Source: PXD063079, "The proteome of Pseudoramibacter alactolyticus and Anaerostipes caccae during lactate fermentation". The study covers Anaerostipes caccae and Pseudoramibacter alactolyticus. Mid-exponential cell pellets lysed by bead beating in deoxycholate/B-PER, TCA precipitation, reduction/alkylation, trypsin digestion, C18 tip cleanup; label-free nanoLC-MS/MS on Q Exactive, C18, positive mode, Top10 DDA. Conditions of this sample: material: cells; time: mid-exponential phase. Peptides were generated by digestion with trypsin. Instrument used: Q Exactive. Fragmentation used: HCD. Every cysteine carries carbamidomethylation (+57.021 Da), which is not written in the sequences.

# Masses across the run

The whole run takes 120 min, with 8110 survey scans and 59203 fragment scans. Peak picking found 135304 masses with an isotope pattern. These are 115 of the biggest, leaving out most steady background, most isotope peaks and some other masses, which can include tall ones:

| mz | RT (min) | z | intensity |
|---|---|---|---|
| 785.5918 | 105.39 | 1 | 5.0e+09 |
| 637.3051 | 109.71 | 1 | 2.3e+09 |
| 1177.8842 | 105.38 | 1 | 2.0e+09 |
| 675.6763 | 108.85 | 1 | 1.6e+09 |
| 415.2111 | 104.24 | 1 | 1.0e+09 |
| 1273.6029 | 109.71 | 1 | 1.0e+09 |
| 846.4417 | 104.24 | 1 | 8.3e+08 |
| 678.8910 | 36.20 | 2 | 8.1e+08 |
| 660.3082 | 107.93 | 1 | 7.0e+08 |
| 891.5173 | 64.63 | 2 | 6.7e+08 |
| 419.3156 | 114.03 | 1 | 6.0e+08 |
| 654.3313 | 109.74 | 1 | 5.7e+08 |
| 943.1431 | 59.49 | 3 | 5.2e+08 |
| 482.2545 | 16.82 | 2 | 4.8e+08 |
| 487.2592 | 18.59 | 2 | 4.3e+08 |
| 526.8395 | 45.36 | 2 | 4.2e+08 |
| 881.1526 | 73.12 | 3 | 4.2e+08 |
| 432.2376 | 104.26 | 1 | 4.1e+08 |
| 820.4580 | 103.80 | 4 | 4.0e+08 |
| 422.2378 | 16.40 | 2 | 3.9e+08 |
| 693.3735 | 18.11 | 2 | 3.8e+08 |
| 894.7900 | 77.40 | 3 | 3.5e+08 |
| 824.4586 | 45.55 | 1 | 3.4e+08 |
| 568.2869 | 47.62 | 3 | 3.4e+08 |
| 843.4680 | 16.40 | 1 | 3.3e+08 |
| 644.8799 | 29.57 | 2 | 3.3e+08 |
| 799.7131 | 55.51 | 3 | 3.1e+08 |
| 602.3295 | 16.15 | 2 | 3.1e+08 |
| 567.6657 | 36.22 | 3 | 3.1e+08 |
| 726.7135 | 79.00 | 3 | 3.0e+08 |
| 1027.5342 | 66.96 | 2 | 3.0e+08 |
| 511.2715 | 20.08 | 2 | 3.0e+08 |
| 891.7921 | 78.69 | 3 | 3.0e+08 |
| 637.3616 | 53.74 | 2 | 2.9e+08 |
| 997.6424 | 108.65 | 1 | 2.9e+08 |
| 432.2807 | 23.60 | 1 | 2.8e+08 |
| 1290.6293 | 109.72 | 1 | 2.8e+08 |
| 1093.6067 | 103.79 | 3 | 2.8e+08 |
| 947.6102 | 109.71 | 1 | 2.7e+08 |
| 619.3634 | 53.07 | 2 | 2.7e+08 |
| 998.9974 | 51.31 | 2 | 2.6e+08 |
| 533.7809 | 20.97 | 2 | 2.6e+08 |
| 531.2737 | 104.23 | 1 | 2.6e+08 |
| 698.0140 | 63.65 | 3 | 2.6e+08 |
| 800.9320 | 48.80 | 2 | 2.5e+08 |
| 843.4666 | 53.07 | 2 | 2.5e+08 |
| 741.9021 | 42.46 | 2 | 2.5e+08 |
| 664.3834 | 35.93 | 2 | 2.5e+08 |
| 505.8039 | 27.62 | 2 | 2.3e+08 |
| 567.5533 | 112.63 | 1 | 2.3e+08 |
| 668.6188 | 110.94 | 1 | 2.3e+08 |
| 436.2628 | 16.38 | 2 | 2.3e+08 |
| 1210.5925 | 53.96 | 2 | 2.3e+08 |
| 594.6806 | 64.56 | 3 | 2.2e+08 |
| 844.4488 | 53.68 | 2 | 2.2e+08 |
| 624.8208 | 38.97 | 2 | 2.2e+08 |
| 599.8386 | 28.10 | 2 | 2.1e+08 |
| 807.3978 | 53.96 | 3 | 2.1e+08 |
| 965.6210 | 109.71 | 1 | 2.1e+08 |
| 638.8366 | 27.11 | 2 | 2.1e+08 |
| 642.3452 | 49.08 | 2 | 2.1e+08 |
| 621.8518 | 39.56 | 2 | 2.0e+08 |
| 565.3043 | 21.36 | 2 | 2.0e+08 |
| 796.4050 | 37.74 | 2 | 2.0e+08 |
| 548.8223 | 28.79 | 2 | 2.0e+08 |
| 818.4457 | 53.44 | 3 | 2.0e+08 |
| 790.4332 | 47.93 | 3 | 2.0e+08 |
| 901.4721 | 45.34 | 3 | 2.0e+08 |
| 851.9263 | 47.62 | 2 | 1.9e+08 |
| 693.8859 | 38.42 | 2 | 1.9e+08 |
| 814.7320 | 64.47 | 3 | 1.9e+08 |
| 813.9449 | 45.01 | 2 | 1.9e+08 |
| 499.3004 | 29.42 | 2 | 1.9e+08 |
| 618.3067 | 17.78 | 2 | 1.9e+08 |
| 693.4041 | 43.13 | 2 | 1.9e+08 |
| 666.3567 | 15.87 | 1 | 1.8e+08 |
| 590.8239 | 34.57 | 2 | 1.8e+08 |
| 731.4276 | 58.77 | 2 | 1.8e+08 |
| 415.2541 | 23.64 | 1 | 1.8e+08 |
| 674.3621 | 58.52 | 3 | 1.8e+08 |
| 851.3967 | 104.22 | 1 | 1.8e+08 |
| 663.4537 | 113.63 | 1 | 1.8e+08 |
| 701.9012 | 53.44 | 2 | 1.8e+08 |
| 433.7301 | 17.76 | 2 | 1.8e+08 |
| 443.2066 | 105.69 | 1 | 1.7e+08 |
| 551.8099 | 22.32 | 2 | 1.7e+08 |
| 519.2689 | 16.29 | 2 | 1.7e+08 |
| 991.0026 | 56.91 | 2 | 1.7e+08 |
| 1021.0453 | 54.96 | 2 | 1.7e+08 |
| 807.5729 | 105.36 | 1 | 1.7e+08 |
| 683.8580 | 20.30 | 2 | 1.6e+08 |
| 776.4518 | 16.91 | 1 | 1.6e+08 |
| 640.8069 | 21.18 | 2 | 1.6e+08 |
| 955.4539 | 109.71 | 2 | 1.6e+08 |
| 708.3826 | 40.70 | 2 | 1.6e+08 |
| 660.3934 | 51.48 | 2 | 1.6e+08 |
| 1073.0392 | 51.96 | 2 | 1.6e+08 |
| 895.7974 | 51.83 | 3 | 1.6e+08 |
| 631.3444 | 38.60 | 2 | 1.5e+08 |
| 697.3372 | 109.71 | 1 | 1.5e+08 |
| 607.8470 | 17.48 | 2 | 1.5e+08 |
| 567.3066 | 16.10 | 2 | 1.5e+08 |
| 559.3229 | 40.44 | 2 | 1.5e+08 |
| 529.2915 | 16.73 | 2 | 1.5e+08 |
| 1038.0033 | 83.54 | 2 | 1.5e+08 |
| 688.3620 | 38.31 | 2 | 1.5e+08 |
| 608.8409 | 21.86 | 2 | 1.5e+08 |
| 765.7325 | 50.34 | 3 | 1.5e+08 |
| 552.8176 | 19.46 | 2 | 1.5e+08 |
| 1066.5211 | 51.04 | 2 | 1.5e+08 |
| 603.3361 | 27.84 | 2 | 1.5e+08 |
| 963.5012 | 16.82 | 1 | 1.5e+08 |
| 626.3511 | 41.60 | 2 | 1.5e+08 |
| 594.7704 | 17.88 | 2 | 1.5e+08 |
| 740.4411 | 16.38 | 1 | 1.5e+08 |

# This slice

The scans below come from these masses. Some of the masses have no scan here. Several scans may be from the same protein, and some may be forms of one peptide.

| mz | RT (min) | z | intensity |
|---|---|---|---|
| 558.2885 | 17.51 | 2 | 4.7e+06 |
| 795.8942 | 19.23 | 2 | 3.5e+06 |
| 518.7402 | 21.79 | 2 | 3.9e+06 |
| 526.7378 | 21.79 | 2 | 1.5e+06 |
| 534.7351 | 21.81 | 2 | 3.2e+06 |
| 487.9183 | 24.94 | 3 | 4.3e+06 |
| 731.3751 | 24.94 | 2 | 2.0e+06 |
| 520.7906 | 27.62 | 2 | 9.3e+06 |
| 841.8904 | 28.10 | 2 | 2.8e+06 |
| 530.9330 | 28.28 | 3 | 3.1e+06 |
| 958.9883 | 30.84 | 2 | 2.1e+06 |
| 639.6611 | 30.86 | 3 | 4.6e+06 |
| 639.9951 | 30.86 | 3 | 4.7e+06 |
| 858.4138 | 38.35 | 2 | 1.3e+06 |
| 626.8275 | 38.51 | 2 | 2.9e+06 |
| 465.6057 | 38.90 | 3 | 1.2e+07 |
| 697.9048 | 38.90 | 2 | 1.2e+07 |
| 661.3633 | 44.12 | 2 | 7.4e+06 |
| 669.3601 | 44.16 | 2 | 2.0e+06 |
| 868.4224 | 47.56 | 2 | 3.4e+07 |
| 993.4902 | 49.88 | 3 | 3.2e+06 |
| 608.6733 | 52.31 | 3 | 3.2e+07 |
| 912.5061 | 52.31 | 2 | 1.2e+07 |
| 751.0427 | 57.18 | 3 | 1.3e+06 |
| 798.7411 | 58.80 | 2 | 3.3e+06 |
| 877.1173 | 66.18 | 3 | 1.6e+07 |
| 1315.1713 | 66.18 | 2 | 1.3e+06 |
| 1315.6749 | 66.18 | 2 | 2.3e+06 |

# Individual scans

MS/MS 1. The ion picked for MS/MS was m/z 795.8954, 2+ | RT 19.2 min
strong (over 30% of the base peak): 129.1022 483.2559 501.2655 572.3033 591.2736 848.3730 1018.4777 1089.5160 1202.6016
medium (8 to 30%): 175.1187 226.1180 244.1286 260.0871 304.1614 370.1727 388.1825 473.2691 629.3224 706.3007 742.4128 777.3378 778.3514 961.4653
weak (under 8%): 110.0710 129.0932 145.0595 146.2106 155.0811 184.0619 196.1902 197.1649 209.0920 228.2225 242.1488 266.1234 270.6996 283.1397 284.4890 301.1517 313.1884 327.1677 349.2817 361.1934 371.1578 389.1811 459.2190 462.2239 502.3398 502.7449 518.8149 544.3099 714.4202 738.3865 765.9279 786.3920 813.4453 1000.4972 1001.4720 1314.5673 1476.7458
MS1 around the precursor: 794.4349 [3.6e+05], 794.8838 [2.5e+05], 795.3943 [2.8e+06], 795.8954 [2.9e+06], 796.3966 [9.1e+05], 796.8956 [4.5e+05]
Peak annotations:
145.0595: b_2
175.1187: y_1
242.1488: internal-LAG
244.1286: internal-DK
260.0871: b_3
301.1517: internal-GDK
304.1614: y_2
313.1884: internal-AGIA
370.1727: b_4-H2O
371.1578: b_4-NH3
388.1825: b_4
473.2691: a_5
483.2559: b_5-H2O
501.2655: b_5
544.3099: a_6
572.3033: b_6
591.2736: y_5
629.3224: b_7
706.3007: y_6
742.4128: b_8
777.3378: y_7
786.3920: p-H2O++
813.4453: b_9
848.3730: y_8
961.4653: y_9
1018.4777: y_10
1089.5160: y_11
1202.6016: y_12
Peptide matches:
1. SGDKLAGIAADSAEER isolated at M+1	0.99

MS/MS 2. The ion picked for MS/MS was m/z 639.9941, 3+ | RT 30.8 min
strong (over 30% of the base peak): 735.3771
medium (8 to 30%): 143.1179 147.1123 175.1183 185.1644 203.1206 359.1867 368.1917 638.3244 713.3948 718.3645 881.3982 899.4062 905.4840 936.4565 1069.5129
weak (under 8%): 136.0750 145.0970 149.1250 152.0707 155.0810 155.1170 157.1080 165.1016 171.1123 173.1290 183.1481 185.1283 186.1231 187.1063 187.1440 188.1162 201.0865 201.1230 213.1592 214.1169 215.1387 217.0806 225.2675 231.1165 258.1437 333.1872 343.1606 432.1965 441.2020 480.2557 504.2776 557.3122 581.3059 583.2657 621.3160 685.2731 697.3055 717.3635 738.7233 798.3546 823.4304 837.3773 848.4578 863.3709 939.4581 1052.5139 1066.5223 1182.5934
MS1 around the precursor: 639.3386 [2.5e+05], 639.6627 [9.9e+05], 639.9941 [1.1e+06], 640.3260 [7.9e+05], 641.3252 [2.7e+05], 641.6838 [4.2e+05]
Peak annotations:
143.1179: internal-IG-CO
155.0810: internal-PG
157.1080: y_1-H2O
171.1123: internal-IG
175.1183: y_1
187.1440: a_2
215.1387: b_2
333.1872: y_3
359.1867: y_7-H2O++
368.1917: y_7++
441.2020: b_8-H2O++
480.2557: y_4
581.3059: y_5
583.2657: b_5
638.3244: y_6
697.3055: b_6
717.3635: y_7-H2O
718.3645: y_7-H2O isotope
735.3771: y_7
798.3546: b_7
848.4578: y_8
881.3982: b_8-H2O
899.4062: b_8
905.4840: y_9
1069.5129: b_10
1182.5934: b_11
Peptide matches:
1. ITAHCNTTIGLPGTFSAR isolated at M+1	0.99

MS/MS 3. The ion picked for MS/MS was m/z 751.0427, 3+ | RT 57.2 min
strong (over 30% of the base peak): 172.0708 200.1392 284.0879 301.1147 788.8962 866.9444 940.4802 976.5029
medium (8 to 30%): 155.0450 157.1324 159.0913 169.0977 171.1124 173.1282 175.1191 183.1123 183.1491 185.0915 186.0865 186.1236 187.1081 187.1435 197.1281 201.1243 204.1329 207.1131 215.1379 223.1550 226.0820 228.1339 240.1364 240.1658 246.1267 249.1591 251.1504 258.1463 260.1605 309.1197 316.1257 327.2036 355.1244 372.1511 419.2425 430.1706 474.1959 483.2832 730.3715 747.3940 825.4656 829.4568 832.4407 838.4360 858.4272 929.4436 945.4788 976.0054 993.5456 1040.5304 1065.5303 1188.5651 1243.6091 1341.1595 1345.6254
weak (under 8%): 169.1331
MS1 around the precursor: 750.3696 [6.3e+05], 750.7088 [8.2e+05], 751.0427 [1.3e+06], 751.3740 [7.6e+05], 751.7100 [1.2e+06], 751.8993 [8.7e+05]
Peak annotations:
155.0450: b_2-NH3
172.0708: b_2
173.1282: internal-VT-CO
175.1191: y_1
183.1123: internal-VT-H2O
187.1435: internal-TI-CO
197.1281: internal-TI-H2O
201.1243: internal-VT
215.1379: internal-TI
240.1364: internal-GVT-H2O
258.1463: internal-GVT
284.0879: b_3-NH3
301.1147: b_3
355.1244: b_4-NH3
372.1511: b_4
419.2425: y_3
730.3715: y_6-NH3
747.3940: y_6
788.8962: y_13++
838.4360: y_14++
858.4272: y_15-NH3++
866.9444: y_15++
940.4802: y_16++
976.0054: y_17++
976.5029: y_17++ isotope
1040.5304: y_18++
1243.6091: b_12-H2O
1345.6254: y_11-NH3
Peptide matches:
1. GNEAFGVTIQMLQDGRDLMR	0.90

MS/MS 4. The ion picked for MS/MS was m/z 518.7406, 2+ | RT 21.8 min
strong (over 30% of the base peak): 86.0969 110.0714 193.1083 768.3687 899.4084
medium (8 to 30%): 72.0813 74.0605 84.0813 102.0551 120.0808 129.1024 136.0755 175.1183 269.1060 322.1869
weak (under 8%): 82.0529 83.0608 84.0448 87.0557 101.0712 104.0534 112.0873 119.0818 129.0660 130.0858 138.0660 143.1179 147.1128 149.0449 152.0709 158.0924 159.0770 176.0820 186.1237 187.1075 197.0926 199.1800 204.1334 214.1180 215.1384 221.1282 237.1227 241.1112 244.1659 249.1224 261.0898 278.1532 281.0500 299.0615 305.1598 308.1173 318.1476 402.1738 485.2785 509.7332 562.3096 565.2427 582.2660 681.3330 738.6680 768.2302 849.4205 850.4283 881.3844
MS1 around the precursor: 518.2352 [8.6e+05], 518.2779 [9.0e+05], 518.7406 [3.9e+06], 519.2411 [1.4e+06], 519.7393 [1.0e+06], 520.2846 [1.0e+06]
Peak annotations:
72.0813: Imm-V
84.0448: Imm-E-H2O
102.0551: Imm-E
104.0534: Imm-M
110.0714: Imm-H
112.0873: Imm-R-NH3
120.0808: Imm-F
158.0924: y_1-NH3
175.1183: y_1
187.1075: internal-SV
241.1112: a_2
261.0898: internal-ME
269.1060: b_2
305.1598: y_2-NH3
318.1476: internal-MSV
322.1869: y_2
509.7332: p-H2O++
565.2427: y_4-NH3
582.2660: y_4
681.3330: y_5
768.3687: y_6
899.4084: y_7
Peptide matches:
1. HMSVMEFR	0.99

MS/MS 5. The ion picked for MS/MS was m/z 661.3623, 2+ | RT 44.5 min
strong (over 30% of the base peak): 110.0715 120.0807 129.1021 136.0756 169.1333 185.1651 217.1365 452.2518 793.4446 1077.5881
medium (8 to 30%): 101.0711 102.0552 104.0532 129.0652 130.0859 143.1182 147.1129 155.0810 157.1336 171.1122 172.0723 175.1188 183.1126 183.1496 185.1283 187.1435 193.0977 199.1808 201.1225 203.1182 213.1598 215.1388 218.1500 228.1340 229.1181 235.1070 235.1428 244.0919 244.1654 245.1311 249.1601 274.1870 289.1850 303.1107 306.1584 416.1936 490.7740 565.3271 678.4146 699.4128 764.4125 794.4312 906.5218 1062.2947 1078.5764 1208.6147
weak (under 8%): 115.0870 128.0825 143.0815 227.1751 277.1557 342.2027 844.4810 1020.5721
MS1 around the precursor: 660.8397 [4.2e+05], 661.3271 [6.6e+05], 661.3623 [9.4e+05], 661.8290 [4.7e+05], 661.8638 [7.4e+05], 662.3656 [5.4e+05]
Peak annotations:
104.0532: Imm-M
129.1021: y_1-H2O
130.0859: y_1-NH3
136.0756: Imm-Y
147.1129: y_1
201.1225: y_2-NH3
217.1365: a_2
218.1500: y_2
245.1311: b_2
289.1850: y_3
303.1107: internal-MGN
342.2027: internal-LDL
416.1936: b_4
452.2518: y_4
565.3271: y_5
678.4146: y_6
793.4446: y_7
906.5218: y_8
1020.5721: y_9
1077.5881: y_10
1208.6147: y_11
Peptide matches:
1. LMGNLDLIYAAK	0.99

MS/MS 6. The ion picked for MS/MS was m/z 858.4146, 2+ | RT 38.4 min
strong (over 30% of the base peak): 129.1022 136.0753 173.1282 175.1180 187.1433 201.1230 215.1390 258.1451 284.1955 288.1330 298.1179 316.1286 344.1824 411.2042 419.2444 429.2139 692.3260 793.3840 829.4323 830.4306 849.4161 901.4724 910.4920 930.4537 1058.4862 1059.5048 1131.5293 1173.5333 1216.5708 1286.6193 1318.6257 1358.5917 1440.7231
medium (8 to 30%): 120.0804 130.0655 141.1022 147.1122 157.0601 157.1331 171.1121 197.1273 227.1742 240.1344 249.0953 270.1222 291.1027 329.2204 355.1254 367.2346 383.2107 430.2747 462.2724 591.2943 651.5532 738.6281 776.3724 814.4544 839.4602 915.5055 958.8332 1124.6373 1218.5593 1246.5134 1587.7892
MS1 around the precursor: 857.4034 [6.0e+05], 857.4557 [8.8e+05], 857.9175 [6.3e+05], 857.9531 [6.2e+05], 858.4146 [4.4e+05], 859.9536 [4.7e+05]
Peak annotations:
175.1180: y_1
288.1330: a_2
298.1179: b_2-H2O
316.1286: b_2
411.2042: b_3-H2O
419.2444: y_3
429.2139: b_3
591.2943: y_5
692.3260: y_6
776.3724: y_7-NH3
793.3840: y_7
849.4161: p-NH3++
930.4537: y_8
1058.4862: y_9
1173.5333: y_10
1286.6193: y_11
Peptide matches:
1. EWLLDQHTTGDMIR isolated at M+1	0.99

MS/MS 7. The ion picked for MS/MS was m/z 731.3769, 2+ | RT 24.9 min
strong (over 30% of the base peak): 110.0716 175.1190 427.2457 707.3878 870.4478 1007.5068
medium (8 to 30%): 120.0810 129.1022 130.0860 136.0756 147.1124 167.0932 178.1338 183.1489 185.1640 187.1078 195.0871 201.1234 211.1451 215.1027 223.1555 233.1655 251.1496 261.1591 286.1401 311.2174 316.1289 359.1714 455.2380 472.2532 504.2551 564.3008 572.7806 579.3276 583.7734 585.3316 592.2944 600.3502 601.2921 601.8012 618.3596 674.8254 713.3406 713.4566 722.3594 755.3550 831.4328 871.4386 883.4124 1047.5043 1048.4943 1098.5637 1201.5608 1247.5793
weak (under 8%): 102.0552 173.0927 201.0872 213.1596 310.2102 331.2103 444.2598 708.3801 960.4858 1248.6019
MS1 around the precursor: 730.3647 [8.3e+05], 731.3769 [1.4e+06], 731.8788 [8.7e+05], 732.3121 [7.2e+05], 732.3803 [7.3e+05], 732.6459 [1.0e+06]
Peak annotations:
110.0716: Imm-H
120.0810: Imm-F
136.0756: Imm-Y
167.0932: internal-GH-CO
175.1190: y_1
195.0871: internal-GH
201.1234: internal-SI
233.1655: a_2
261.1591: b_2
427.2457: a_4
455.2380: b_4
504.2551: y_8++
564.3008: a_5
572.7806: y_9++
579.3276: y_5
592.2944: b_5
601.2921: y_10++
674.8254: y_11++
707.3878: y_6
722.3594: p-H2O++
755.3550: b_6
870.4478: y_7
883.4124: b_7
1007.5068: y_8
Peptide matches:
1. LFGHHYQFGSIR	0.99

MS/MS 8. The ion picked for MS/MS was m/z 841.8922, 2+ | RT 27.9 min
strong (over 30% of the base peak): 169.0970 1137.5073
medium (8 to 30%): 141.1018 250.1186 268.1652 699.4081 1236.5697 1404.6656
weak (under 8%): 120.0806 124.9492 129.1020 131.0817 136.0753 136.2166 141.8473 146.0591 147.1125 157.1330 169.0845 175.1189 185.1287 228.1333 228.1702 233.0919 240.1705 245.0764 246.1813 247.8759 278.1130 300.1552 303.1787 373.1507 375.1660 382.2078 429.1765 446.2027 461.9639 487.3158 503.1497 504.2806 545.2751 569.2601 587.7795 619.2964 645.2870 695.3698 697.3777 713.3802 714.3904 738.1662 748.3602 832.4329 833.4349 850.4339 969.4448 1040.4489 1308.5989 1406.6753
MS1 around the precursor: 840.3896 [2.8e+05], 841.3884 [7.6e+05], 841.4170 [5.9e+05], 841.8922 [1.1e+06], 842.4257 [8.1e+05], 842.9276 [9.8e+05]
Peak annotations:
136.0753: Imm-Y
141.1018: internal-PA-CO
169.0970: internal-PA
175.1189: y_1
245.0764: internal-ED
250.1186: a_2
268.1652: internal-PAV
278.1130: b_2
375.1660: b_3
429.1765: b_4-NH3
446.2027: b_4
504.2806: y_4
545.2751: b_5
569.2601: y_9++
619.2964: y_5
748.3602: y_6
1040.4489: y_8
1137.5073: y_9
1236.5697: y_10
1404.6656: y_12
Peptide matches:
1. NYPAVPYEEDEVTR isolated at M+1	0.99

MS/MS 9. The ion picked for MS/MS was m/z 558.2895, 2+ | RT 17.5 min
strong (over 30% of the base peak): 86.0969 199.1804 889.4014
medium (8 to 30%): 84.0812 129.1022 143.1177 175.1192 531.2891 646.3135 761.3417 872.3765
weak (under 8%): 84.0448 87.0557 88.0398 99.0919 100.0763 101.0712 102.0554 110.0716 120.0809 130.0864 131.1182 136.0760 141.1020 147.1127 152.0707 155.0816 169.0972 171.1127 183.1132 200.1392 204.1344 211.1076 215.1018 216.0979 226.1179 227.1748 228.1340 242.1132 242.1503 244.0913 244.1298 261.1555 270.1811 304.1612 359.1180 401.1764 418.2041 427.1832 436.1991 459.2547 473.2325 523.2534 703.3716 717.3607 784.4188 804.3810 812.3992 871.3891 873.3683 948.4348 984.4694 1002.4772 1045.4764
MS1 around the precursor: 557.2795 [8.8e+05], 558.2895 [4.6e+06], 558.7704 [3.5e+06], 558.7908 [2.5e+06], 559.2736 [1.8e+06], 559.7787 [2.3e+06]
Peak annotations:
84.0448: Imm-E-H2O
86.0969: Imm-L/I
87.0557: Imm-N
88.0398: Imm-D
101.0712: Imm-Q
102.0554: Imm-E
175.1192: y_1
199.1804: a_2
200.1392: internal-IN-CO
216.0979: internal-QD-CO
227.1748: b_2
228.1340: internal-IN
242.1503: internal-IQ
244.0913: internal-QD
304.1612: y_2
359.1180: internal-QDD
401.1764: y_3-NH3
418.2041: y_3
436.1991: y_7-H2O++
531.2891: y_4
646.3135: y_5
761.3417: y_6
871.3891: y_7-H2O
872.3765: y_7-NH3
889.4014: y_7
984.4694: y_8-H2O
1002.4772: y_8
Peptide matches:
1. IIQDDINER	0.99

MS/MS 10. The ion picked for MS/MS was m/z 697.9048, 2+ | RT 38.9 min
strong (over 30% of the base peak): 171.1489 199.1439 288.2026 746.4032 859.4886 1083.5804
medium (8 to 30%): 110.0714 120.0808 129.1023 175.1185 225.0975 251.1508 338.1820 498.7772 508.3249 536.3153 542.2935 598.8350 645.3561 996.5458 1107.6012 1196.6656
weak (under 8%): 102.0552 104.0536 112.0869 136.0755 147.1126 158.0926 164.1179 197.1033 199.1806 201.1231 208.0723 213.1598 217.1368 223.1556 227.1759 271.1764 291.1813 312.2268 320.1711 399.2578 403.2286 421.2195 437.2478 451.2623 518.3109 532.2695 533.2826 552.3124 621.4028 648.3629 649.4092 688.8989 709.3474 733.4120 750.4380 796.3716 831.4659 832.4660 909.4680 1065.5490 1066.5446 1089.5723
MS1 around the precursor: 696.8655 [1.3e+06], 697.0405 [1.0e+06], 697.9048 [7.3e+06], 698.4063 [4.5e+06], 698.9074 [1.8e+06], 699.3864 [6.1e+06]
Peak annotations:
102.0552: Imm-E
110.0714: Imm-H
112.0869: Imm-R-NH3
158.0926: y_1-NH3
171.1489: a_2
175.1185: y_1
197.1033: internal-SH-CO
199.1439: b_2
201.1231: internal-LS
213.1598: internal-VL
223.1556: internal-HL-CO
225.0975: internal-SH
251.1508: internal-HL
271.1764: y_2-NH3
288.2026: y_2
312.2268: b_3
320.1711: internal-LSH-H2O
338.1820: internal-LSH
399.2578: b_4
403.2286: y_3
437.2478: internal-VLSH
451.2623: internal-LSHL
498.7772: y_8++
508.3249: a_5
518.3109: b_5-H2O
532.2695: y_4
533.2826: y_9-H2O++
536.3153: b_5
542.2935: y_9++
598.8350: y_10++
621.4028: a_6
645.3561: y_5
648.3629: y_11++
649.4092: b_6
688.8989: p-H2O++
746.4032: y_6
859.4886: y_7
996.5458: y_8
1066.5446: y_9-NH3
1083.5804: y_9
1107.6012: b_10
1196.6656: y_10
Peptide matches:
1. VVLSHLTLEDLR	0.99

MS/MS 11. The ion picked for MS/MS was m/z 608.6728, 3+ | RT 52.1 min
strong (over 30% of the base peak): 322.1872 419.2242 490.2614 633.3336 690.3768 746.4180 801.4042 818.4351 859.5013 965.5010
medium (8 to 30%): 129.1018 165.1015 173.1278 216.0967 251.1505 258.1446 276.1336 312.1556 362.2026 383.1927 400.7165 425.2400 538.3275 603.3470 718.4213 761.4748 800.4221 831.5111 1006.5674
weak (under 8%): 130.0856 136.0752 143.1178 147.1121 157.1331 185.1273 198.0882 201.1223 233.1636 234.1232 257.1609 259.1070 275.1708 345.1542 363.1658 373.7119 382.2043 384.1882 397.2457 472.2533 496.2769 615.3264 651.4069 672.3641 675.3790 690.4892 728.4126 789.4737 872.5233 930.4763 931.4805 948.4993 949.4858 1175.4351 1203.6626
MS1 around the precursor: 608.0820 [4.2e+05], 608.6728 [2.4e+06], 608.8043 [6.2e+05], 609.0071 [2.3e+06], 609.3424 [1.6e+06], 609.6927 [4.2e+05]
Peak annotations:
129.1018: y_1-H2O
130.0856: y_1-NH3
147.1121: y_1
157.1331: internal-IA-CO
173.1278: internal-SI-CO
185.1273: internal-IA
198.0882: internal-QS-H2O
201.1223: internal-SI
216.0967: internal-QS
251.1505: b_2
257.1609: y_2-H2O
258.1446: y_2-NH3
275.1708: y_2
276.1336: internal-FQ
312.1556: internal-PVD
322.1872: b_3
345.1542: internal-FQS-H2O
362.2026: y_3
363.1658: internal-FQS
373.7119: b_7++
383.1927: internal-APVD
400.7165: y_8-H2O++
419.2242: y_4
425.2400: internal-PVDL
472.2533: y_5-H2O
490.2614: y_5
603.3470: y_6
615.3264: b_6-H2O
633.3336: b_6
672.3641: y_7-H2O
690.3768: y_7
718.4213: a_7
728.4126: b_7-H2O
746.4180: b_7
800.4221: y_8-H2O
801.4042: y_8-NH3
818.4351: y_8
831.5111: a_8
859.5013: b_8
965.5010: y_9
1006.5674: b_9
Peptide matches:
1. LHAPVDLLFQSIAGSQK	0.99

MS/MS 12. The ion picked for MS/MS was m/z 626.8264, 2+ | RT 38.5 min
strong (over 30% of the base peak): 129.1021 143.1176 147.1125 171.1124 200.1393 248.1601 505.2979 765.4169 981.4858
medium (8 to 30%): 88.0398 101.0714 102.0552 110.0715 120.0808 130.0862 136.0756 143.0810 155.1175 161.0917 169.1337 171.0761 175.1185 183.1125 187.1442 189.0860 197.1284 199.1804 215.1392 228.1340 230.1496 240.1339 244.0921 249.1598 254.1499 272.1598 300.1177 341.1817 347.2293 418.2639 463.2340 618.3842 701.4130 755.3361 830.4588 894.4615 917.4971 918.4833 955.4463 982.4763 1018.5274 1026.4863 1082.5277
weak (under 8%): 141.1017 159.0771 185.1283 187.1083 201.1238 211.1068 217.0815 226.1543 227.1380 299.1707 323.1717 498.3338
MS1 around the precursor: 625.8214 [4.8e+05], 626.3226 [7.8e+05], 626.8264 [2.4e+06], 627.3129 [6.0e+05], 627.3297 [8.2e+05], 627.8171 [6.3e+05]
Peak annotations:
102.0552: Imm-E
129.1021: y_1-H2O
130.0862: y_1-NH3
143.1176: a_2
147.1125: y_1
159.0771: internal-SA
161.0917: internal-TS-CO
171.0761: internal-TS-H2O
171.1124: b_2
183.1125: internal-IS-H2O
187.1442: internal-LT-CO
189.0860: internal-TS
197.1284: internal-LT-H2O
201.1238: internal-IS
215.1392: internal-LT
217.0815: internal-SE
230.1496: y_2-H2O
248.1601: y_2
254.1499: b_3-H2O
272.1598: b_3
341.1817: b_4-H2O
347.2293: y_3
418.2639: y_4
505.2979: y_5
618.3842: y_6
701.4130: y_7-CH4SO
765.4169: y_7
830.4588: y_8-CH4SO
894.4615: y_8
917.4971: y_9-CH4SO
981.4858: y_9
1082.5277: y_10
Peptide matches:
1. GLTSEM[Oxidation]ISAVTK	0.99

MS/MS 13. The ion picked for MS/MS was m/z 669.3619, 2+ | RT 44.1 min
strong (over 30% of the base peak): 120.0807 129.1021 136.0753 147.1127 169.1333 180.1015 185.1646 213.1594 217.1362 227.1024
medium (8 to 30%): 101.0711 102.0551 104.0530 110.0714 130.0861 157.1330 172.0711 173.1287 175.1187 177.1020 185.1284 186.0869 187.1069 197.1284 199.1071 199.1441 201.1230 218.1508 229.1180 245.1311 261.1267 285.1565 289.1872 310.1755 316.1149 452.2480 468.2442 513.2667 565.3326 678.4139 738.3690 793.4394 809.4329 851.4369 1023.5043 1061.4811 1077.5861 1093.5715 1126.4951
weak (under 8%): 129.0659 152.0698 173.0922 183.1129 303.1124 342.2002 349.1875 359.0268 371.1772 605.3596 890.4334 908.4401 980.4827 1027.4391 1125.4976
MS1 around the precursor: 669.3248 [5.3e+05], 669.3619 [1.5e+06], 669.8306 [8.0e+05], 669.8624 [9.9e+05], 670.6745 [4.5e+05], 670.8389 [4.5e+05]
Compared with scan 5, this peptide measures about 16.00 Da heavier. Recurring here: scan 5's y_1, y_2, y_3, y_4, y_5, y_6, y_7 and y_10. Moved by the same mass: scan 5's b_2 to 261.1267.
Peak annotations:
104.0530: Imm-M
129.1021: y_1-H2O
130.0861: y_1-NH3
136.0753: Imm-Y
147.1127: y_1
197.1284: b_2-CH4SO
201.1230: y_2-NH3
218.1508: y_2
261.1267: b_2
285.1565: internal-GNL
289.1872: y_3
342.2002: internal-LDL
452.2480: y_4
565.3326: y_5
678.4139: y_6
793.4394: y_7
1077.5861: y_10
Peptide matches:
1. LM[Oxidation]GNLDLIYAAK	0.99

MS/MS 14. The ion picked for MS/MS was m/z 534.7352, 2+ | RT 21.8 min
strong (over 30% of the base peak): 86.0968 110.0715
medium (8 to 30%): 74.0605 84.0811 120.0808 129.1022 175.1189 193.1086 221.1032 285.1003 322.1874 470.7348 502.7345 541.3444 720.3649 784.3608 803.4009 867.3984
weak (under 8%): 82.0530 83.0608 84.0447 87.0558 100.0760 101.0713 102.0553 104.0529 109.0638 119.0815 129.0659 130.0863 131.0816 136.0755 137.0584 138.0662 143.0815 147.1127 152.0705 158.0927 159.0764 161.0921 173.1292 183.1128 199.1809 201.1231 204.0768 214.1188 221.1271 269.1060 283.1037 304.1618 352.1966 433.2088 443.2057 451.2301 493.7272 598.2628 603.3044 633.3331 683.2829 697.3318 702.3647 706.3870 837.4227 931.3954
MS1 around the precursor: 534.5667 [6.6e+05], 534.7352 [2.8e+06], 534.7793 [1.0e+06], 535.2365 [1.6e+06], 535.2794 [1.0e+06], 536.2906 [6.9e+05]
Against scan 4, the neutral mass is about 31.99 Da heavier. Recurring here: scan 4's y_1 and y_2. Moved by the same mass: that scan's y_7 to 931.3954.
Peak annotations:
84.0447: Imm-E-H2O
102.0553: Imm-E
104.0529: Imm-M
110.0715: Imm-H
120.0808: Imm-F
158.0927: y_1-NH3
175.1189: y_1
221.1032: b_2-CH4SO
285.1003: b_2
322.1874: y_2
451.2301: y_3
502.7345: p-CH4SO++
598.2628: y_4
633.3331: y_5-CH4SO
683.2829: b_6-CH4SO
697.3318: y_5
720.3649: y_6-CH4SO
784.3608: y_6
867.3984: y_7-CH4SO
931.3954: y_7
Peptide matches:
1. HM[Oxidation]SVM[Oxidation]EFR	0.99

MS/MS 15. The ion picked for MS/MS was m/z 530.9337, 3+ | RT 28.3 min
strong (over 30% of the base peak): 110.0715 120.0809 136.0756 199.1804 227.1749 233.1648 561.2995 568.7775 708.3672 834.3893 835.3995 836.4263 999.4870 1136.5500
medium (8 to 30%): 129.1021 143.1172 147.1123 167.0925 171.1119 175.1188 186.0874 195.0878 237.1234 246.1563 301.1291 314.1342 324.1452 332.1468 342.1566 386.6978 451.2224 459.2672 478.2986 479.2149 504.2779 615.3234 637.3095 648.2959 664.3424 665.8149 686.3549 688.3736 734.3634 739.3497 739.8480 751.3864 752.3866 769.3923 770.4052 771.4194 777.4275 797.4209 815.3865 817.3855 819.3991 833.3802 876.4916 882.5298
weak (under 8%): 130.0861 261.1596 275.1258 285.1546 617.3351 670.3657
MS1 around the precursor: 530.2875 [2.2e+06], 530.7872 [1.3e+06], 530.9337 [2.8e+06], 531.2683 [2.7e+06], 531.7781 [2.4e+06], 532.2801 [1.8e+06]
Relative to scan 7, the neutral mass is about 129.04 Da heavier. Shared peaks include that scan's b_2. Shifted by that mass, divided by the ion's charge: that scan's y_5 to 708.3672 (y_6 here), y_6 to 836.4263 (y_7 here), y_7 to 999.4870 (y_8 here), y_8 to 1136.5500 (y_9 here), y_8++ to 568.7775 (y_9++ here).
Peak annotations:
110.0715: Imm-H
120.0809: Imm-F
136.0756: Imm-Y
233.1648: a_2
261.1596: b_2
332.1468: internal-GHH
342.1566: internal-FGH
479.2149: internal-FGHH
504.2779: y_4
561.2995: y_5
568.7775: y_9++
637.3095: y_10++
665.8149: y_11++
708.3672: y_6
739.3497: y_12++
739.8480: y_12++ isotope
819.3991: y_7-NH3
836.4263: y_7
999.4870: y_8
1136.5500: y_9
Peptide matches:
1. LFGHHYQFGSIRE	0.99

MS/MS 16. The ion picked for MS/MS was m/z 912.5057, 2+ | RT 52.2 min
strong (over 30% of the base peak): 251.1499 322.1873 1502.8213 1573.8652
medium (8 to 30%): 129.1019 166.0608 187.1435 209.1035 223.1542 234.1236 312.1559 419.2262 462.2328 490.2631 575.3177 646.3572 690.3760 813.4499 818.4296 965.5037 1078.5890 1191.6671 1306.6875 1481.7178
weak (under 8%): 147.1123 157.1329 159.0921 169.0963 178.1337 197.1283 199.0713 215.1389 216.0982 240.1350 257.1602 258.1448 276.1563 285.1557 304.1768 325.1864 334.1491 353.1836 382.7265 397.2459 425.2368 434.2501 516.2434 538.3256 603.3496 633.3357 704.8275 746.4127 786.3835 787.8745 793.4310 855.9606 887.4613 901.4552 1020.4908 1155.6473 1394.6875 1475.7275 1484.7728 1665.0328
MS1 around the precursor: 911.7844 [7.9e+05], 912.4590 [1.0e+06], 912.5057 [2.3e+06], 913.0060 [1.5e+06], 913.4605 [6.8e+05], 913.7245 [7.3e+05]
Same neutral mass as scan 11, at another charge and at about the same time. Shared peaks include that scan's b_7, y_1, y_4, y_5, y_6, y_7, y_8 and y_9.
Peak annotations:
129.1019: y_1-H2O
147.1123: y_1
169.0963: internal-AP
197.1283: internal-PV
209.1035: internal-HA
216.0982: internal-QS
223.1542: a_2
251.1499: b_2
257.1602: y_2-H2O
258.1448: y_2-NH3
304.1768: b_3-H2O
312.1559: internal-PVD
322.1873: b_3
419.2262: y_4
425.2368: internal-PVDL
490.2631: y_5
538.3256: internal-PVDLL
603.3496: y_6
633.3357: b_6
690.3760: y_7
746.4127: b_7
818.4296: y_8
855.9606: y_16++
965.5037: y_9
1078.5890: y_10
1191.6671: y_11
1306.6875: y_12
1502.8213: y_14
1573.8652: y_15
Peptide matches:
1. LHAPVDLLFQSIAGSQK	0.99

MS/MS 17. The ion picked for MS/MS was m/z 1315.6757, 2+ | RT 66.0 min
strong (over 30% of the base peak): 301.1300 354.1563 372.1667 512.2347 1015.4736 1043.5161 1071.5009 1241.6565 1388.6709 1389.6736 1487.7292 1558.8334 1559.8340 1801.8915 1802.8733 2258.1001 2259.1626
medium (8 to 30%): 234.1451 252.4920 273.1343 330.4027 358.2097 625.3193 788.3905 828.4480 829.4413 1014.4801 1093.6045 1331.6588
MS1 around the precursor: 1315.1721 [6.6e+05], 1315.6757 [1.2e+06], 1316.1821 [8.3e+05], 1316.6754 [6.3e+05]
Peak annotations:
234.1451: y_2
273.1343: a_2
301.1300: b_2
354.1563: b_3-H2O
358.2097: internal-PFL
372.1667: b_3
512.2347: y_4
625.3193: y_5
788.3905: y_6
828.4480: b_7
1014.4801: y_8
1043.5161: b_9
1071.5009: y_9
1241.6565: b_11
1331.6588: y_11
1388.6709: y_12
1389.6736: y_12 isotope
1487.7292: y_13
1558.8334: b_14
1559.8340: b_14 isotope
1801.8915: y_16
Peptide matches:
1. HYAPFLVNTVVGFIGPEYLYDSK isolated at M+1	0.99

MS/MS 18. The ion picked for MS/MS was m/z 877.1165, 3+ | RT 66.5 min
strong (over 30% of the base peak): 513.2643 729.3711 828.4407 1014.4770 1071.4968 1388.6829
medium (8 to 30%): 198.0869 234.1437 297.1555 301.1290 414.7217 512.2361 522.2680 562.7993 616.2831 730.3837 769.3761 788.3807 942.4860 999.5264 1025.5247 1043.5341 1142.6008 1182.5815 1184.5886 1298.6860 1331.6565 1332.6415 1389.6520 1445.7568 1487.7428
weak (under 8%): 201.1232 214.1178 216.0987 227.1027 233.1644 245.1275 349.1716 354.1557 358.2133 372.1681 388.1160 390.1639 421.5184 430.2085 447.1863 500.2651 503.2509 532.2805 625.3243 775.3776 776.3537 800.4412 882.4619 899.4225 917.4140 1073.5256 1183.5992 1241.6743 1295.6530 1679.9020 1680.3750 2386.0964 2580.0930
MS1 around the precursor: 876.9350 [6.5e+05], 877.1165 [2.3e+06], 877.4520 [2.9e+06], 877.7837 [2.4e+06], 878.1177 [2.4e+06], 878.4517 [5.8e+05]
Peak annotations:
198.0869: internal-NT-H2O
201.1232: internal-TV
214.1178: internal-VN
216.0987: internal-NT
227.1027: internal-PE
234.1437: y_2
245.1275: internal-PF
301.1290: b_2
349.1716: y_3
354.1557: b_3-H2O
358.2133: internal-PFL
372.1681: b_3
390.1639: internal-PEY
414.7217: b_7++
447.1863: internal-GPEY
503.2509: internal-PEYL
512.2361: y_4
513.2643: b_9-H2O++
522.2680: b_9++
562.7993: b_10-H2O++
616.2831: b_5
625.3243: y_5
729.3711: b_6
788.3807: y_6
800.4412: a_7
828.4407: b_7
899.4225: y_7-H2O
917.4140: y_7
942.4860: b_8
1014.4770: y_8
1025.5247: b_9-H2O
1043.5341: b_9
1071.4968: y_9
1142.6008: b_10
1184.5886: y_10
1241.6743: b_11
1298.6860: b_12
1331.6565: y_11
1388.6829: y_12
1445.7568: b_13
1487.7428: y_13
Peptide matches:
1. HYAPFLVNTVVGFIGPEYLYDSK	0.99

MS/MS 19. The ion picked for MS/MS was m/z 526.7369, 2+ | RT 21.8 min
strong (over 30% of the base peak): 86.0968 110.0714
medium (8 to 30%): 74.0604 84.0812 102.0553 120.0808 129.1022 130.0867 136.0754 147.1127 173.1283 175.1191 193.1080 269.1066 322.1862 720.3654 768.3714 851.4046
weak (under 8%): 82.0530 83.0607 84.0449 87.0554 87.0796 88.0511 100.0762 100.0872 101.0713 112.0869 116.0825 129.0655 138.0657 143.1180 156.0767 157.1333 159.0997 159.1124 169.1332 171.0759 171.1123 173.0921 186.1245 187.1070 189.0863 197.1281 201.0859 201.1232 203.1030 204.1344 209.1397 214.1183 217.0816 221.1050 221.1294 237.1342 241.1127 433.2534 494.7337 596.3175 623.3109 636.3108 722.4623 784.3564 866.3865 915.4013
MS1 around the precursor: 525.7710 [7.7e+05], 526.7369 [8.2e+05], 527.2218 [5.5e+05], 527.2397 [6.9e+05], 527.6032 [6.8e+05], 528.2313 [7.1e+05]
Against scan 14, this peptide measures about 16.00 Da lighter. Shared peaks include that scan's y_1, y_2 and y_6. Moved by the same mass: that scan's b_2 to 269.1066, y_7 to 915.4013.
Peak annotations:
84.0449: Imm-E-H2O
102.0553: Imm-E
110.0714: Imm-H
112.0869: Imm-R-NH3
120.0808: Imm-F
175.1191: y_1
241.1127: a_2
269.1066: b_2
322.1862: y_2
494.7337: p-CH4SO++
720.3654: y_6-CH4SO
784.3564: y_6
851.4046: y_7-CH4SO
915.4013: y_7
Peptide matches:
1. HMSVM[Oxidation]EFR	0.90

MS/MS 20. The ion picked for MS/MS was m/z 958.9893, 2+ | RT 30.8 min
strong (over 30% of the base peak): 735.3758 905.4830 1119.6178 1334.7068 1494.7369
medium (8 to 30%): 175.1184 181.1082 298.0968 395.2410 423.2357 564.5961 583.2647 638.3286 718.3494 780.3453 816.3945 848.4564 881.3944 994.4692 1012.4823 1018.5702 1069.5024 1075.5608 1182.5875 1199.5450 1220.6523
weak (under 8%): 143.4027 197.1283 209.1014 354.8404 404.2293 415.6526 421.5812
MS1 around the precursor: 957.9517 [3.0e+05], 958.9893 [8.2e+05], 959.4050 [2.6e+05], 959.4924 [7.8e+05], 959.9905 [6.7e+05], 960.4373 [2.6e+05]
Peak annotations:
175.1184: y_1
181.1082: internal-AH-CO
197.1283: b_2-H2O
209.1014: internal-AH
298.0968: internal-HC
395.2410: a_4
423.2357: b_4
583.2647: b_5
638.3286: y_6
718.3494: y_7-NH3
735.3758: y_7
780.3453: b_7-H2O
816.3945: y_15++
848.4564: y_8
881.3944: b_8-H2O
905.4830: y_9
994.4692: b_9-H2O
1012.4823: b_9
1018.5702: y_10
1069.5024: b_10
1119.6178: y_11
1182.5875: b_11
1220.6523: y_12
1334.7068: y_13
1494.7369: y_14
Peptide matches:
1. ITAHCNTTIGLPGTFSAR	0.99

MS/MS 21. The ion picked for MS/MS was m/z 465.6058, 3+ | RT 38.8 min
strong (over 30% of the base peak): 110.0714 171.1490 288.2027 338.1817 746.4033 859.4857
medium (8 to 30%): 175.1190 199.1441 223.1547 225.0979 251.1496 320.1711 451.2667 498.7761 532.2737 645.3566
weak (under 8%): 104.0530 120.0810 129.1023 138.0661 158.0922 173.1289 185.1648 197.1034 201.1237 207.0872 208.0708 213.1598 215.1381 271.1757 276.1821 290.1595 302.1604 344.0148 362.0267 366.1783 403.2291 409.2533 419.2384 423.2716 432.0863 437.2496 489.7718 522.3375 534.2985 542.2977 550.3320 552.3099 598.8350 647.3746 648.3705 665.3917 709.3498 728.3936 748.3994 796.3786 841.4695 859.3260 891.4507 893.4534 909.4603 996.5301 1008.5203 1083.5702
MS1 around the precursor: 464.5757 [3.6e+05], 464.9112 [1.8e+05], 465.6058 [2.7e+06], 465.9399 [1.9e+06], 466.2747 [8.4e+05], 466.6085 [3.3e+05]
The same neutral mass as scan 10, in a different charge state and at about the same time. Recurring here: that scan's y_5, y_6, y_7, y_8++, y_9, y_9++, y_10++ and y_11++.
Peak annotations:
110.0714: Imm-H
158.0922: y_1-NH3
171.1490: a_2
173.1289: internal-LS-CO
175.1190: y_1
185.1648: internal-VL-CO
197.1034: internal-SH-CO
199.1441: b_2
201.1237: internal-LS
207.0872: internal-SH-H2O
213.1598: internal-VL
215.1381: internal-LT
223.1547: internal-HL-CO
225.0979: internal-SH
251.1496: internal-HL
271.1757: y_2-NH3
288.2027: y_2
320.1711: internal-LSH-H2O
338.1817: internal-LSH
403.2291: y_3
437.2496: internal-VLSH
451.2667: internal-LSHL
489.7718: y_8-H2O++
498.7761: y_8++
532.2737: y_4
542.2977: y_9++
598.8350: y_10++
645.3566: y_5
648.3705: y_11++
728.3936: y_6-H2O
746.4033: y_6
841.4695: y_7-H2O
859.4857: y_7
1083.5702: y_9
Peptide matches:
1. VVLSHLTLEDLR	0.99

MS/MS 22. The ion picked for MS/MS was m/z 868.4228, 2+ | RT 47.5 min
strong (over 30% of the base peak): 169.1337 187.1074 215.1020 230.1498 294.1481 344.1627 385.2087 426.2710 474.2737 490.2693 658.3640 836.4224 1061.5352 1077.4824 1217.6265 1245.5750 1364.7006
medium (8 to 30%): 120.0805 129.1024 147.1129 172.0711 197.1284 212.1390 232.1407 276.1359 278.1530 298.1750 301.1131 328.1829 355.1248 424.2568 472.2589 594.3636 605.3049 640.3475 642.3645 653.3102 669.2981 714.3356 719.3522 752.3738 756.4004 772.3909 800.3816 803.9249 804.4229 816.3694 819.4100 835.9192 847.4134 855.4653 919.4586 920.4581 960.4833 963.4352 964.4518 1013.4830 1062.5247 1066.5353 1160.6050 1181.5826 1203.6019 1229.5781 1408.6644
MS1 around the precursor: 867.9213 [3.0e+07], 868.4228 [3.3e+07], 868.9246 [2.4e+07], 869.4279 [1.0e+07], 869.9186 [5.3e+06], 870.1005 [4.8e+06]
Peak annotations:
120.0805: Imm-F
172.0711: b_2
232.1407: y_2
301.1131: b_3
355.1248: b_4-NH3
719.3522: y_6
847.4134: y_7
960.4833: y_8
1061.5352: y_9
1160.6050: y_10
1217.6265: y_11
1364.7006: y_12
Peptide matches:
1. GNEAFGVTIQMLQDGR	0.99

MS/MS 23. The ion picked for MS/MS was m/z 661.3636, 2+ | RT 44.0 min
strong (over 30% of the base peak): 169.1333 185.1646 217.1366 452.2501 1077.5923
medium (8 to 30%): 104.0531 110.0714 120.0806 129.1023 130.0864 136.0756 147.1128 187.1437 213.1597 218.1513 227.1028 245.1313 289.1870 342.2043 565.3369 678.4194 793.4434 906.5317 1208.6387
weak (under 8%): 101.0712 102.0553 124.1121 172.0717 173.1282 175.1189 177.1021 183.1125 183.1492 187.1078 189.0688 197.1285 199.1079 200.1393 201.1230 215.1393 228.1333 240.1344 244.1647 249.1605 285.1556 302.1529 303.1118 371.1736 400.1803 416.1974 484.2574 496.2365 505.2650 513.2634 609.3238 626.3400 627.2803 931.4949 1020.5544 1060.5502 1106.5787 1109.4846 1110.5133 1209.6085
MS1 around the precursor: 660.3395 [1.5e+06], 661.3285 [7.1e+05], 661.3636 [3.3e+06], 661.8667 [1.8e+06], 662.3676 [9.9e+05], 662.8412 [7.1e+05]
Same precursor as scan 5 and at about the same time. Shared peaks include scan 5's y_3, y_4, y_5, y_6, y_7, y_8, y_10 and y_11.
Peak annotations:
104.0531: Imm-M
129.1023: y_1-H2O
130.0864: y_1-NH3
136.0756: Imm-Y
147.1128: y_1
172.0717: internal-GN
189.0688: internal-MG
200.1393: y_2-H2O
201.1230: y_2-NH3
217.1366: a_2
218.1513: y_2
228.1333: internal-NL
245.1313: b_2
285.1556: internal-GNL
289.1870: y_3
302.1529: b_3
303.1118: internal-MGN
342.2043: internal-LDL
400.1803: internal-GNLD
416.1974: b_4
452.2501: y_4
505.2650: internal-DLIY
565.3369: y_5
627.2803: b_6-NH3
678.4194: y_6
793.4434: y_7
906.5317: y_8
1077.5923: y_10
1208.6387: y_11
Peptide matches:
1. LMGNLDLIYAAK	0.99

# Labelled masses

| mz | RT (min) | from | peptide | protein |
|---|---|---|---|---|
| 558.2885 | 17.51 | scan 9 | IIQDDINER | eutB |
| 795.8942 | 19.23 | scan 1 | SGDKLAGIAADSAEER isolated at M+1 | eutB |
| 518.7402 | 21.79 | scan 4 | HMSVMEFR | eutB |
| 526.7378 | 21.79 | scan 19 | HMSVM[Oxidation]EFR | eutB |
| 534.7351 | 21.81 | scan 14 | HM[Oxidation]SVM[Oxidation]EFR | eutB |
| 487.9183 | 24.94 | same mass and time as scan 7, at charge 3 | LFGHHYQFGSIR | eutB |
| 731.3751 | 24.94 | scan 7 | LFGHHYQFGSIR | eutB |
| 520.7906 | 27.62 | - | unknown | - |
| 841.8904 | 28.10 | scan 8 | NYPAVPYEEDEVTR isolated at M+1 | eutB |
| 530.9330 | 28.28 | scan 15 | LFGHHYQFGSIRE | eutB |
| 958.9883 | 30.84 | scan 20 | ITAHCNTTIGLPGTFSAR | eutB |
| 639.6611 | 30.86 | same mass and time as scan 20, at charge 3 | ITAHCNTTIGLPGTFSAR | eutB |
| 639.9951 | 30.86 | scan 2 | ITAHCNTTIGLPGTFSAR isolated at M+1 | eutB |
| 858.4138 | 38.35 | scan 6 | EWLLDQHTTGDMIR isolated at M+1 | eutB |
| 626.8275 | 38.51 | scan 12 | GLTSEM[Oxidation]ISAVTK | eutB |
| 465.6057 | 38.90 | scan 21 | VVLSHLTLEDLR | eutB |
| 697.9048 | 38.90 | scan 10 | VVLSHLTLEDLR | eutB |
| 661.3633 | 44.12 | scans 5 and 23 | LMGNLDLIYAAK | eutB |
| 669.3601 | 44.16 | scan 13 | LM[Oxidation]GNLDLIYAAK | eutB |
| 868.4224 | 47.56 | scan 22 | GNEAFGVTIQMLQDGR | eutB |
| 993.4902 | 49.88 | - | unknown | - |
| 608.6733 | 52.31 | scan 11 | LHAPVDLLFQSIAGSQK | eutB |
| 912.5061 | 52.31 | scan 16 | LHAPVDLLFQSIAGSQK | eutB |
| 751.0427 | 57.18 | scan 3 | GNEAFGVTIQMLQDGRDLMR | eutB |
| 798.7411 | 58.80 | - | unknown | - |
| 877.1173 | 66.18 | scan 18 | HYAPFLVNTVVGFIGPEYLYDSK | eutB |
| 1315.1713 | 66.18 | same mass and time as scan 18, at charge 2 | HYAPFLVNTVVGFIGPEYLYDSK | eutB |
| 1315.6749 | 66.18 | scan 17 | HYAPFLVNTVVGFIGPEYLYDSK isolated at M+1 | eutB |

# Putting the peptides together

- Scans 1, 2, 3, 4, 5, 6, 7, 8, 9, 10, 11, 12, 13, 14, 15, 16, 17, 18, 19, 20, 21, 22 and 23: 15 peptides of Ethanolamine ammonia-lyase large subunit (eutB, E6MIA1). These scans cover residues 7-19, 29-44, 49-83, 90-111, 116-139, 143-160, 238-274 and 318-340 of its 455 residues.